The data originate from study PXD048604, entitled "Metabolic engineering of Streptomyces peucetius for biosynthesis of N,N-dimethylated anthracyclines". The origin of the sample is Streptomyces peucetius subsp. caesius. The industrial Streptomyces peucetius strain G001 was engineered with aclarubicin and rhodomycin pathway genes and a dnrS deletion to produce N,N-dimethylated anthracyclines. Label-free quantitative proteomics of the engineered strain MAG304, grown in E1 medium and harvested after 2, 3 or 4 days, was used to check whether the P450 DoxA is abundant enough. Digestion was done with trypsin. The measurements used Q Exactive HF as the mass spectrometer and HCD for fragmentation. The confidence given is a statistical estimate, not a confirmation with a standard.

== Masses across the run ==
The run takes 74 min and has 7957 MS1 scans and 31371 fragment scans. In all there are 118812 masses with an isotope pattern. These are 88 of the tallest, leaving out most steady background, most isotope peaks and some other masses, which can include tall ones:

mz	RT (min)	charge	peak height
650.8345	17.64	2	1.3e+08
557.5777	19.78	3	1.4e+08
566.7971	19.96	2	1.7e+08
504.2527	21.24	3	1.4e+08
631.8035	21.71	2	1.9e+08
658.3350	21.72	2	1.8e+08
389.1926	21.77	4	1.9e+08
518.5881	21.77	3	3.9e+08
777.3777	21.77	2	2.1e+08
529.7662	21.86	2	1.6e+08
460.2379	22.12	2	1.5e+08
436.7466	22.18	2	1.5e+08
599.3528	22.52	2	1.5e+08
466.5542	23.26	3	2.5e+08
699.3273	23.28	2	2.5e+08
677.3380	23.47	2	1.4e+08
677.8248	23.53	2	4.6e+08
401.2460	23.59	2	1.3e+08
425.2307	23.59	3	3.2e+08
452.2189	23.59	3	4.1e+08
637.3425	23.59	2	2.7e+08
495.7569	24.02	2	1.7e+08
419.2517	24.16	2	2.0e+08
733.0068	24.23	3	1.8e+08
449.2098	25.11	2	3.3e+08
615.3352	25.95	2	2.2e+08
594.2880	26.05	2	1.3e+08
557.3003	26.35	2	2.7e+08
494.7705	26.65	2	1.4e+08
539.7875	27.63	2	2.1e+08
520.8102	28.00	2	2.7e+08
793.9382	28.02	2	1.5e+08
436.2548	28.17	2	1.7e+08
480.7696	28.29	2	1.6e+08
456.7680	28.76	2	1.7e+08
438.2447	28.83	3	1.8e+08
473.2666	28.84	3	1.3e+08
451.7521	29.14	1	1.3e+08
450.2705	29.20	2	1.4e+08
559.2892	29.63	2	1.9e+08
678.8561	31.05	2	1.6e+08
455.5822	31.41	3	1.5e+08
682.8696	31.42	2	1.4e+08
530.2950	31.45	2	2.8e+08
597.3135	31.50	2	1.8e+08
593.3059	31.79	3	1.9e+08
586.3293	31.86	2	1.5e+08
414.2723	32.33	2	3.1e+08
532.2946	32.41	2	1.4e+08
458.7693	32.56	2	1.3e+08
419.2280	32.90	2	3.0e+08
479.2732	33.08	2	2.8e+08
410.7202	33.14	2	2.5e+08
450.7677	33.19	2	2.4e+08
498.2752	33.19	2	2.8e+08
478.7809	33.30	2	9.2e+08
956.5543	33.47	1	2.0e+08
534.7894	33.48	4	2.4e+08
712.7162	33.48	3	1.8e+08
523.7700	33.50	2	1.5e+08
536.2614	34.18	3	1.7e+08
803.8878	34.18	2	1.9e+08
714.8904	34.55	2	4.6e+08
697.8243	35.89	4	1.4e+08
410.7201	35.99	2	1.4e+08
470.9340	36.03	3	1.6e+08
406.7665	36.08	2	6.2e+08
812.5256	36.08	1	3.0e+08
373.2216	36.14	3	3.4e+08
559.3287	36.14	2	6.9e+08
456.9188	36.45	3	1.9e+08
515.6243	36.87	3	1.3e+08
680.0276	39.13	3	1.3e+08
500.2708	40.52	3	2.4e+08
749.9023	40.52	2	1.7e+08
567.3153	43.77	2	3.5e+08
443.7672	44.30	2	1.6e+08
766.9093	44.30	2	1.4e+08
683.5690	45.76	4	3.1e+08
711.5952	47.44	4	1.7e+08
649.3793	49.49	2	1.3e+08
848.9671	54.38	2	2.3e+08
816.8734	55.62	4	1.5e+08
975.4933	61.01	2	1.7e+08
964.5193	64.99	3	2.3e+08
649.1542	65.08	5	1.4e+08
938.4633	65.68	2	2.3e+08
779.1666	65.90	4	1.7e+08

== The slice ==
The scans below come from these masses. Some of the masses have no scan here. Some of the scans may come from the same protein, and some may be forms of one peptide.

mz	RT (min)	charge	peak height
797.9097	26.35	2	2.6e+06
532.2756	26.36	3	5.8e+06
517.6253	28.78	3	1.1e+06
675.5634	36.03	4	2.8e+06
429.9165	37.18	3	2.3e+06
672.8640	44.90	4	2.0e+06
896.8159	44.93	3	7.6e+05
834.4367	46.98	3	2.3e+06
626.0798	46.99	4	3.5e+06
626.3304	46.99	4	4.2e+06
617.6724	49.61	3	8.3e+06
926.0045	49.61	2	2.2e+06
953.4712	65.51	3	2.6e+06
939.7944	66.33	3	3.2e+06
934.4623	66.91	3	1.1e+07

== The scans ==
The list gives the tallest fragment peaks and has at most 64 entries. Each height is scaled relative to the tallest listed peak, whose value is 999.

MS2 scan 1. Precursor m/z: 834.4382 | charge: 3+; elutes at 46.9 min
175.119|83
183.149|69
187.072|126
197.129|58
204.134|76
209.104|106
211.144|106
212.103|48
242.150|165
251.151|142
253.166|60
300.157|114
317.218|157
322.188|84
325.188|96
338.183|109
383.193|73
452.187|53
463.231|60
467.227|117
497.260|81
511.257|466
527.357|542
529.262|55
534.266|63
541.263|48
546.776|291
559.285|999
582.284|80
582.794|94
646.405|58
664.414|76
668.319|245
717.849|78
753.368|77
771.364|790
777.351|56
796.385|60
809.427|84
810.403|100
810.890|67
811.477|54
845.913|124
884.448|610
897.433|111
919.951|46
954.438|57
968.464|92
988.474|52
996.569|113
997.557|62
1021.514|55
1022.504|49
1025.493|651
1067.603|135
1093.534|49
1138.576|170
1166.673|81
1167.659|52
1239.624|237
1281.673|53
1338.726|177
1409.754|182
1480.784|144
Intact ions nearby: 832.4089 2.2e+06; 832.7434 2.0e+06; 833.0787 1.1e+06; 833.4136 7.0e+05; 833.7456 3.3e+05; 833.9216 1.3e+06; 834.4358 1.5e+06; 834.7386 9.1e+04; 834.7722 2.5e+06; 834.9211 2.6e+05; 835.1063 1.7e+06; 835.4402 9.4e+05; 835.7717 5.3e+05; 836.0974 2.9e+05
Peak identities: internal-PL-CO (183.149) | y_2+ (204.134) | internal-HA (209.104) | internal-PL (211.144) | internal-IH (251.151) | b_2-NH3+ (253.166) | y_3+ (317.218) | internal-IHA (322.188) | internal-PDIH (463.231) | b_9++ (511.257) | y_5+ (527.357) | internal-PDIHA (534.266) | b_10++ (546.776) | b_5+ (559.285) | y_6+ (664.414) | b_13++ (668.319) | b_14++ (717.849) | b_15++ (753.368) | b_7+ (771.364) | y_16++ (809.427) | b_16++ (810.403) | y_7+ (811.477) | b_17++ (845.913) | b_8+ (884.448) | y_9+ (996.569) | b_9+ (1021.514) | y_10+ (1067.603) | y_11+ (1166.673) | y_13+ (1338.726) | y_14+ (1409.754) | y_15+ (1480.784)
First choice: LRSSDPDIHAAGDVANAFHPLLGK, high

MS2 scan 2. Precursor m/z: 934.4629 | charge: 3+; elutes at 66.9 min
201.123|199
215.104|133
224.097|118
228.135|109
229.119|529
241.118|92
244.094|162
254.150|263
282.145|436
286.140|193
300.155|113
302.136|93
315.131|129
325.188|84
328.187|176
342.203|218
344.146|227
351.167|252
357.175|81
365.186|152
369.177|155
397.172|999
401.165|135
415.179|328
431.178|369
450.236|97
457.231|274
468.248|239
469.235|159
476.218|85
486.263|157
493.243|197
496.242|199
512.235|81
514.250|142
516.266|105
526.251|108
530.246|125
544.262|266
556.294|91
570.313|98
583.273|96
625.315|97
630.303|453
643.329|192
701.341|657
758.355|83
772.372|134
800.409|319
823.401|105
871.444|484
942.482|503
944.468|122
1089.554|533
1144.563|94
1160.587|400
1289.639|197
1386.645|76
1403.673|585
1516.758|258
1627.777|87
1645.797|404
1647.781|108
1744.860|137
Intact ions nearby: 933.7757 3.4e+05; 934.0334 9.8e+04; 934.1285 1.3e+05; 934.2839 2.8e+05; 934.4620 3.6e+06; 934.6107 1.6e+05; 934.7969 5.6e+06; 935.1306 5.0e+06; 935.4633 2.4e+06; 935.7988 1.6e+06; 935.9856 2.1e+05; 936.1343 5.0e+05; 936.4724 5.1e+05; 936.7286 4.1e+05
Peak identities: internal-LD-CO (201.123) | internal-DV (215.104) | internal-IN (228.135) | internal-LD (229.119) | internal-NE (244.094) | b_3-H2O+ (282.145) | internal-GLD (286.140) | b_3+ (300.155) | internal-DVS (302.136) | internal-NEA (315.131) | internal-LDV (328.187) | internal-LDL (342.203) | internal-DLD (344.146) | internal-EIN (357.175) | y_3+ (365.186) | b_4-H2O+ (397.172) | b_4+ (415.179) | internal-SDLD (431.178) | internal-DLDL (457.231) | y_4-NH3+ (476.218) | y_4+ (493.243) | b_5-H2O+ (496.242) | b_5+ (514.250) | b_6-H2O+ (583.273) | y_5+ (630.303) | y_6+ (701.341) | y_7+ (800.409) | y_15++ (823.401) | y_8+ (871.444) | y_9+ (942.482) | y_10+ (1089.554) | y_21++ (1144.563) | y_11+ (1160.587) | y_12+ (1289.639) | y_13-NH3+ (1386.645) | y_13+ (1403.673) | y_14+ (1516.758) | y_15-H2O+ (1627.777) | y_15+ (1645.797) | y_16+ (1744.860)
First choice: EGLDVSDLDLVEINEAFAAVAHQSMK, high

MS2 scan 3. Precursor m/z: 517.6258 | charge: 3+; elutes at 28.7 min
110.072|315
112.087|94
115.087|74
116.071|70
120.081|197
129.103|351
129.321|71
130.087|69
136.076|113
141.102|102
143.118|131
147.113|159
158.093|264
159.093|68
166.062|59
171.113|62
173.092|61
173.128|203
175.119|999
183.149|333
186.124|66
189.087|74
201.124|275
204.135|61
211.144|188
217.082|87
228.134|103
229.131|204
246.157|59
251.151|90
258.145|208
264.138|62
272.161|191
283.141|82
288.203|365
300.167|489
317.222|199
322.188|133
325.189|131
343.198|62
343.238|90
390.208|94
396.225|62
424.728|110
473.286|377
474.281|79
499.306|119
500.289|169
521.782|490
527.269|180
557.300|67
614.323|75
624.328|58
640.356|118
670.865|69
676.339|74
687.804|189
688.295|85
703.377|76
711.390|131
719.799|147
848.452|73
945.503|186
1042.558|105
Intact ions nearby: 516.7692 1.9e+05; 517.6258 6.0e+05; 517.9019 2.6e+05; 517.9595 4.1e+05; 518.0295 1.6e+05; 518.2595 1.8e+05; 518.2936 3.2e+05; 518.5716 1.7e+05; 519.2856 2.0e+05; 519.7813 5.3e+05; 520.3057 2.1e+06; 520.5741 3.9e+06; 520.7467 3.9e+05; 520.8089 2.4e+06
Peak identities: immonium H (110.072) | immonium R-NH3 (112.087) | y_1-NH3+ (158.093) | y_1+ (175.119) | a_2+ (183.149) | b_2+ (211.144) | y_5++ (264.138) | internal-NAP (283.141) | internal-HAI (322.188) | internal-PLN (325.189) | y_4+ (390.208) | internal-PLNA (396.225) | y_8++ (424.728) | y_10++ (521.782) | y_5+ (527.269) | y_11++ (557.300) | y_12++ (614.323) | y_6+ (640.356) | y_13++ (670.865) | y_7+ (711.390) | y_8+ (848.452) | y_9+ (945.503) | y_10+ (1042.558)
First choice: LPLNAPPHAIHGTGR, high
Protein: Aldose 1-epimerase (OGH68_19610, A0ABY6I8X6)

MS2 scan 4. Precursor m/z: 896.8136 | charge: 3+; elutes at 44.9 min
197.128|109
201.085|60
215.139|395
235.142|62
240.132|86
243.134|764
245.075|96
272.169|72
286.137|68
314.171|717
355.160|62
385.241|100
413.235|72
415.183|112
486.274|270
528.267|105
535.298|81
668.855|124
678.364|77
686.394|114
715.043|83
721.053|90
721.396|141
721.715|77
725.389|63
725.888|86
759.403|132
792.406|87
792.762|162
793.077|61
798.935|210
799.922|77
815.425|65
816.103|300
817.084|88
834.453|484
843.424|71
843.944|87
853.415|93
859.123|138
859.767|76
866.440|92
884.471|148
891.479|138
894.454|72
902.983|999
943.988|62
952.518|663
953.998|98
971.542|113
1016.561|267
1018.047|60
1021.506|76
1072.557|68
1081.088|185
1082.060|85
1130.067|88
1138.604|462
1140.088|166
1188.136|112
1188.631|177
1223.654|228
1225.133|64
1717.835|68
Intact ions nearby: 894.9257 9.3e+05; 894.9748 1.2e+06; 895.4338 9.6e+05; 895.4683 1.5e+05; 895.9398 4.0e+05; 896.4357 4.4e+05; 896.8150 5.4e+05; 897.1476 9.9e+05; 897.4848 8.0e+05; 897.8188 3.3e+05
Peak identities: no ion series assigned
First choice: no peptide assigned

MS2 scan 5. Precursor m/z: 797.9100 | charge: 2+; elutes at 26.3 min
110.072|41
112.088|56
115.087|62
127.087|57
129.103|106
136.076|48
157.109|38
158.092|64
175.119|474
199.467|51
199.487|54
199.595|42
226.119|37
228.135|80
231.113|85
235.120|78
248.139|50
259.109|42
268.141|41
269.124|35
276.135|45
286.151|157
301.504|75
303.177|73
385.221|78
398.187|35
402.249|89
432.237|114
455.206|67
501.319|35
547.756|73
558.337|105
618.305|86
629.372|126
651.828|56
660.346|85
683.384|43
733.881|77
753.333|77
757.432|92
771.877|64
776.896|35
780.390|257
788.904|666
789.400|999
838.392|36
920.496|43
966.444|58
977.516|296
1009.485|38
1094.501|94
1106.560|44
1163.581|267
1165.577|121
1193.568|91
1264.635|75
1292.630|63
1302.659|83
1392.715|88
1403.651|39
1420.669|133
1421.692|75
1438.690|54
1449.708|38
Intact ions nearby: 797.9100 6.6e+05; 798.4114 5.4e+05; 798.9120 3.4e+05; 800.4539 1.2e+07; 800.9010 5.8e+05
Peak identities: immonium R-NH3 (112.088) | immonium Y (136.076) | y_1-H2O+ (157.109) | y_1-NH3+ (158.092) | y_1+ (175.119) | internal-VQ (228.135) | a_2+ (248.139) | b_2-NH3+ (259.109) | b_2+ (276.135) | y_2-NH3+ (286.151) | y_2+ (303.177) | y_3-NH3+ (385.221) | y_3+ (402.249) | b_3+ (432.237) | y_4+ (501.319) | b_10++ (547.756) | y_5+ (558.337) | b_5+ (618.305) | y_6+ (629.372) | y_12-NH3++ (651.828) | y_12++ (660.346) | y_13++ (733.881) | y_7+ (757.432) | precursor-H2O++ (788.904) | precursor-NH3++ (789.400) | b_7+ (838.392) | y_8+ (920.496) | b_8+ (966.444) | y_9+ (977.516) | b_10+ (1094.501) | y_10+ (1106.560) | y_11+ (1163.581) | a_11+ (1165.577) | b_11+ (1193.568) | b_12+ (1292.630) | y_12-NH3+ (1302.659) | y_13-NH3+ (1449.708)
First choice: QFRGEGYQAGVVQR, high
Protein: Glutamyl-tRNA(Gln) amidotransferase subunit A (gatA, A0ABY6IC52)

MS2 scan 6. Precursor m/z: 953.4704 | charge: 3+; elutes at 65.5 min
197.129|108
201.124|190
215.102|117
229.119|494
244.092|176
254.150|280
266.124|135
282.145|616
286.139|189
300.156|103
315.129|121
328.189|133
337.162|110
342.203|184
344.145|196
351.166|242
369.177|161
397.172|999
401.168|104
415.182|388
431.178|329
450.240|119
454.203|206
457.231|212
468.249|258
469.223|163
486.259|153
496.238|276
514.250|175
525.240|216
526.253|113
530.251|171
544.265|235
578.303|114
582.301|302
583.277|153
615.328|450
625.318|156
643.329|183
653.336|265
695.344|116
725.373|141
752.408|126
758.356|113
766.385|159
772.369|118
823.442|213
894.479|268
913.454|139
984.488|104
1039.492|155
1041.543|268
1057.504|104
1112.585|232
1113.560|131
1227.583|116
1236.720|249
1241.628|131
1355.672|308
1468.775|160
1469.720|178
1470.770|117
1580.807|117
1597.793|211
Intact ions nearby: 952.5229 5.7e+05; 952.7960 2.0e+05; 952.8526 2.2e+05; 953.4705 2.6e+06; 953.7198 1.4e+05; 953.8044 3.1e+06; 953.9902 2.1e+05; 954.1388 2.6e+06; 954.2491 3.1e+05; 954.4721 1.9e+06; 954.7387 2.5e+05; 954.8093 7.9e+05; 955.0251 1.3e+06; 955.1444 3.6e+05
Peak identities: b_3-H2O+ (282.145) | internal-GLD (286.139) | b_3+ (300.156) | internal-NEA (315.129) | internal-LDV (328.189) | internal-LDL (342.203) | internal-DLD (344.145) | b_4-H2O+ (397.172) | b_4+ (415.182) | internal-SDLD (431.178) | internal-DLDL (457.231) | a_5+ (486.259) | b_5-H2O+ (496.238) | b_5+ (514.250) | b_6-H2O+ (583.277) | y_6+ (758.356) | b_10-H2O+ (1039.492) | b_10+ (1057.504)
First choice: EGLDVSDLDLVEINEAFAAVAH[+57.0215]QSMK, very low / EGLDVSDLDLVEINEAFAAVAHQSM[+57.0215]K, very low
Too few site-determining ions to place the modification firmly.

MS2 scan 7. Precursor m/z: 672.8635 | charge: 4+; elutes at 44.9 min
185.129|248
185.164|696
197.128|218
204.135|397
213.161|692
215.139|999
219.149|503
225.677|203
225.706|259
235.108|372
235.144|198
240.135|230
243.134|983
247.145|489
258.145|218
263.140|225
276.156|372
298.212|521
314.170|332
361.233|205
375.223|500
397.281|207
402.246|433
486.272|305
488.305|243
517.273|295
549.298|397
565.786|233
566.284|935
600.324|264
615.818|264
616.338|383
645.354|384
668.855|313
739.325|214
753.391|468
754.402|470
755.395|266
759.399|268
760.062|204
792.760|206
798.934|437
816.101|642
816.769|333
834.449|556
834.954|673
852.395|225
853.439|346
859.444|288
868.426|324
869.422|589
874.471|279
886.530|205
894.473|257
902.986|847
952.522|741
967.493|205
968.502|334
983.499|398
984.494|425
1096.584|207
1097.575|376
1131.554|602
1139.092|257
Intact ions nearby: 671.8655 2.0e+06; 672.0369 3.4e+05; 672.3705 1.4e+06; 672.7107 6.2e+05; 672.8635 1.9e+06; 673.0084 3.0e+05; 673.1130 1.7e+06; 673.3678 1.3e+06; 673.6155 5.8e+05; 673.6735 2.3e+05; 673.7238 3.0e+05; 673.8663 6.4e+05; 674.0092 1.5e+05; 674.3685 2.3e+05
Peak identities: no ion series assigned
First choice: no confident match

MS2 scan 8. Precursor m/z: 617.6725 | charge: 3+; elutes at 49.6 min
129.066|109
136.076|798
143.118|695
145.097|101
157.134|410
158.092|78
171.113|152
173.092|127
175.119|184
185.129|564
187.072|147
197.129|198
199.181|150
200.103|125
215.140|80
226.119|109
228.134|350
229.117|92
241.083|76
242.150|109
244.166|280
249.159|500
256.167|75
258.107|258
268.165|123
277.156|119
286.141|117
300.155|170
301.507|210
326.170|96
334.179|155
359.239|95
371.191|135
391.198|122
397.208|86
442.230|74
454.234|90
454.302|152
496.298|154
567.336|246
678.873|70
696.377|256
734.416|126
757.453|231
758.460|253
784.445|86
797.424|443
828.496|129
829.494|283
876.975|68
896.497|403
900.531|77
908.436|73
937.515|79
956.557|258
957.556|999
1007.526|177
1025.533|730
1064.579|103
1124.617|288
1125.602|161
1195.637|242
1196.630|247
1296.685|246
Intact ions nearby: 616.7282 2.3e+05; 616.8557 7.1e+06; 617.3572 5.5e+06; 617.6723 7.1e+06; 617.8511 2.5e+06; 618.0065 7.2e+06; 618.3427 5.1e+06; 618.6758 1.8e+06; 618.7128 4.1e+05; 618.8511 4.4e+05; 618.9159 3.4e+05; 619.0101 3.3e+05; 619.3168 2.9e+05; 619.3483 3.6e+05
Peak identities: a_2+ (157.134) | y_1-NH3+ (158.092) | y_1+ (175.119) | b_2+ (185.129) | internal-AAG (200.103) | b_3+ (256.167) | internal-AGE (258.107) | internal-GEL (300.155) | y_3+ (359.239) | internal-AGEL (371.191) | b_5+ (442.230) | y_4+ (496.298) | y_5+ (567.336) | y_6+ (696.377) | y_7+ (797.424) | y_8+ (896.497) | y_9-H2O+ (1007.526) | y_9+ (1025.533) | y_10+ (1124.617) | y_11+ (1195.637) | y_11+ isotope (1196.630) | y_12+ (1296.685)
First choice: IAAGELTAVEVTEAHLAR, high
Protein: Glutamyl-tRNA(Gln) amidotransferase subunit A (gatA, A0ABY6IC52)

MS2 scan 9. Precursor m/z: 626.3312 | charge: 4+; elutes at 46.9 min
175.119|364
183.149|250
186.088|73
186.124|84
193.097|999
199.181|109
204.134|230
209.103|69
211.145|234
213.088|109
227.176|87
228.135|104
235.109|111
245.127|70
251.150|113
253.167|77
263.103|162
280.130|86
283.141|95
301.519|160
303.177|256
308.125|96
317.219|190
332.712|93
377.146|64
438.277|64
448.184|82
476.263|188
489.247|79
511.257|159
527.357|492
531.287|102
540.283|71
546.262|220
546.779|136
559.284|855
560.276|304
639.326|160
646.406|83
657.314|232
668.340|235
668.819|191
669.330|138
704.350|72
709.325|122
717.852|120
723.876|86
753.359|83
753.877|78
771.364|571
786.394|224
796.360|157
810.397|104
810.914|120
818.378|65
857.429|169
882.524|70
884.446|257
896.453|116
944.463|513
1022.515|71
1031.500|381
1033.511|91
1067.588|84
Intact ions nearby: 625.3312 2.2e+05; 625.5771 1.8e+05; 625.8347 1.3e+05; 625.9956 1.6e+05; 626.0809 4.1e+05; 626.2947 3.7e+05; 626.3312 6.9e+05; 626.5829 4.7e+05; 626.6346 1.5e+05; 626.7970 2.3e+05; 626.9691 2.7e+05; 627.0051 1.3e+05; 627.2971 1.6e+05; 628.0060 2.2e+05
Peak identities: y_2-H2O+ (186.124) | y_2+ (204.134) | b_2-NH3+ (253.167) | y_3+ (317.219) | y_6++ (332.712) | b_9++ (511.257) | y_5+ (527.357) | a_5+ (531.287) | b_10++ (546.779) | b_5+ (559.284) | b_14++ (717.852) | b_7+ (771.364) | b_16++ (810.397) | y_8+ (882.524) | b_8+ (884.446) | y_10+ (1067.588)
First choice: LRSSDPDIHAAGDVANAFHPLLGK at M+1, high

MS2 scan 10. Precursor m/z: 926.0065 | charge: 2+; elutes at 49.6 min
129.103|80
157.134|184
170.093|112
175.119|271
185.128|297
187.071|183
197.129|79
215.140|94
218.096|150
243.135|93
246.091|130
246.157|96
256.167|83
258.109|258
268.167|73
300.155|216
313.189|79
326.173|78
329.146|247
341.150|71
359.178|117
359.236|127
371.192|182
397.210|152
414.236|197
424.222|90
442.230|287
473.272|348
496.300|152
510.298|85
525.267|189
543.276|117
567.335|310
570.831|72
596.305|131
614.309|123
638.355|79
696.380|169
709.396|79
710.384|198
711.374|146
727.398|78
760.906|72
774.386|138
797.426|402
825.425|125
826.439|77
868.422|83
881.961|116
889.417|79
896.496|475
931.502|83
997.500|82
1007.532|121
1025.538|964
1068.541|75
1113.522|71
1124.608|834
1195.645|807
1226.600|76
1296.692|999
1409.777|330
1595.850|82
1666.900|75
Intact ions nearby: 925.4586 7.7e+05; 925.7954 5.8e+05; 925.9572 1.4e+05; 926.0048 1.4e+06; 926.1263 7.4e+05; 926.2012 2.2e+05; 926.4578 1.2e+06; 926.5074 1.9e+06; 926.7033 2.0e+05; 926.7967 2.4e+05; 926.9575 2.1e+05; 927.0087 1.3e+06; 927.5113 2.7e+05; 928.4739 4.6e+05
The same neutral mass as scan 8, in a different charge state and at about the same time. Recurring here: scan 8's y_5+, y_6+, y_7+, y_8+, y_9+, y_10+, y_11+ and y_12+.
Peak identities: a_2+ (157.134) | y_1+ (175.119) | b_2+ (185.128) | internal-GE (187.071) | internal-LT-H2O (197.129) | internal-LT (215.140) | internal-EL (243.135) | y_2+ (246.157) | b_3+ (256.167) | internal-AGE (258.109) | internal-GEL (300.155) | b_4+ (313.189) | internal-AAGE (329.146) | internal-AGEL (371.192) | a_5+ (414.236) | b_5-H2O+ (424.222) | b_5+ (442.230) | y_4+ (496.300) | y_5+ (567.335) | b_7-H2O+ (638.355) | y_6+ (696.380) | b_8-H2O+ (709.396) | b_8+ (727.398) | y_14-H2O++ (760.906) | y_7+ (797.426) | y_16-NH3++ (825.425) | y_8+ (896.496) | y_9-H2O+ (1007.532) | y_9+ (1025.538) | y_10+ (1124.608) | y_11+ (1195.645) | y_12+ (1296.692) | y_13+ (1409.777) | y_15+ (1595.850)
First choice: IAAGELTAVEVTEAHLAR, high
Protein: Glutamyl-tRNA(Gln) amidotransferase subunit A (gatA, A0ABY6IC52)

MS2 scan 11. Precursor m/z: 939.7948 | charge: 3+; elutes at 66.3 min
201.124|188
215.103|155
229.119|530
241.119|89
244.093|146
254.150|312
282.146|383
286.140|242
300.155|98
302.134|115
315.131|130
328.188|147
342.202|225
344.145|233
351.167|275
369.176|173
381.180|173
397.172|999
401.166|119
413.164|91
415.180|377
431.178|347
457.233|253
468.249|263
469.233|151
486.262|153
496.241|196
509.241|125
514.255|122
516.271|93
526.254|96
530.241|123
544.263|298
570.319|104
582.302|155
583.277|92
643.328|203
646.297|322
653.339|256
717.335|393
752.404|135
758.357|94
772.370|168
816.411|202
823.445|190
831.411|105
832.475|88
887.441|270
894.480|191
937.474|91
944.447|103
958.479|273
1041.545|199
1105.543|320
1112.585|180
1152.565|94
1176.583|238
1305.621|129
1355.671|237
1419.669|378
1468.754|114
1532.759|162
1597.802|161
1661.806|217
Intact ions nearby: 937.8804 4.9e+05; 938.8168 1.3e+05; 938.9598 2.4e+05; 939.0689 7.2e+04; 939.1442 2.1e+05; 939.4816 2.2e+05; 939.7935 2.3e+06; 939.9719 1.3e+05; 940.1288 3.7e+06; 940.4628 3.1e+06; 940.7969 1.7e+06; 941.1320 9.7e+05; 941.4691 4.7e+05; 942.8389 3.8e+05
Compared with scan 2, the neutral mass is about 16.00 Da heavier. Shared peaks include scan 2's b_3+, b_4+ and b_5+. Shifted by that mass: scan 2's y_3+ to 381.180, y_4+ to 509.241, y_5+ to 646.297, y_6+ to 717.335, y_7+ to 816.411.
Peak identities: internal-LD-CO (201.124) | internal-DV (215.103) | internal-LD (229.119) | internal-NE (244.093) | b_3-H2O+ (282.146) | internal-GLD (286.140) | b_3+ (300.155) | internal-DVS (302.134) | internal-NEA (315.131) | internal-LDV (328.188) | internal-LDL (342.202) | internal-DLD (344.145) | y_3+ (381.180) | b_4-H2O+ (397.172) | b_4+ (415.180) | internal-SDLD (431.178) | internal-DLDL (457.233) | b_5-H2O+ (496.241) | y_4+ (509.241) | b_5+ (514.255) | y_10-H2O++ (544.263) | y_5-CH4SO+ (582.302) | b_6-H2O+ (583.277) | y_5+ (646.297) | y_6-CH4SO+ (653.339) | y_6+ (717.335) | y_7-CH4SO+ (752.404) | y_14-NH3++ (758.357) | y_7+ (816.411) | y_8-CH4SO+ (823.445) | y_15++ (831.411) | y_8+ (887.441) | y_9-CH4SO+ (894.480) | y_17++ (937.474) | y_9+ (958.479) | y_10-CH4SO+ (1041.545) | y_10+ (1105.543) | y_11-CH4SO+ (1112.585) | y_21++ (1152.565) | y_11+ (1176.583) | y_12+ (1305.621) | y_13-CH4SO+ (1355.671) | y_13+ (1419.669) | y_14-CH4SO+ (1468.754) | y_14+ (1532.759) | y_15-CH4SO+ (1597.802) | y_15+ (1661.806)
First choice: EGLDVSDLDLVEINEAFAAVAHQSM[+15.9949]K, high

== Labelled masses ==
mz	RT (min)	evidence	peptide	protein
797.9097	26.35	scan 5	QFRGEGYQAGVVQR	gatA
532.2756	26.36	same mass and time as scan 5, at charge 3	QFRGEGYQAGVVQR	gatA
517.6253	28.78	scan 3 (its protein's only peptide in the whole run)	LPLNAPPHAIHGTGR	Aldose 1-epimerase (A0ABY6I8X6) (rests on one peptide)
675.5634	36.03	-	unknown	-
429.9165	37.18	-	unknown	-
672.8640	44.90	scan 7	unknown	-
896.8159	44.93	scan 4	unknown	-
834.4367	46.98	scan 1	LRSSDPDIHAAGDVANAFHPLLGK	-
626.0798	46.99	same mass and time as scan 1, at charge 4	LRSSDPDIHAAGDVANAFHPLLGK	-
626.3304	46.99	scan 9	LRSSDPDIHAAGDVANAFHPLLGK at M+1	-
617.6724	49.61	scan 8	IAAGELTAVEVTEAHLAR	gatA
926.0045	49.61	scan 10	IAAGELTAVEVTEAHLAR	gatA
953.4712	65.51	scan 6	EGLDVSDLDLVEINEAFAAVAH[+57.0215]QSMK (only a guess)	-
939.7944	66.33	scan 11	EGLDVSDLDLVEINEAFAAVAHQSM[+15.9949]K	-
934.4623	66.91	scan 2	EGLDVSDLDLVEINEAFAAVAHQSMK	-

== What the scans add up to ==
- Scans 5, 8 and 10: 2 peptides of Glutamyl-tRNA(Gln) amidotransferase subunit A (gatA, A0ABY6IC52). These scans cover residues 17-34 and 269-282 of its 498 residues.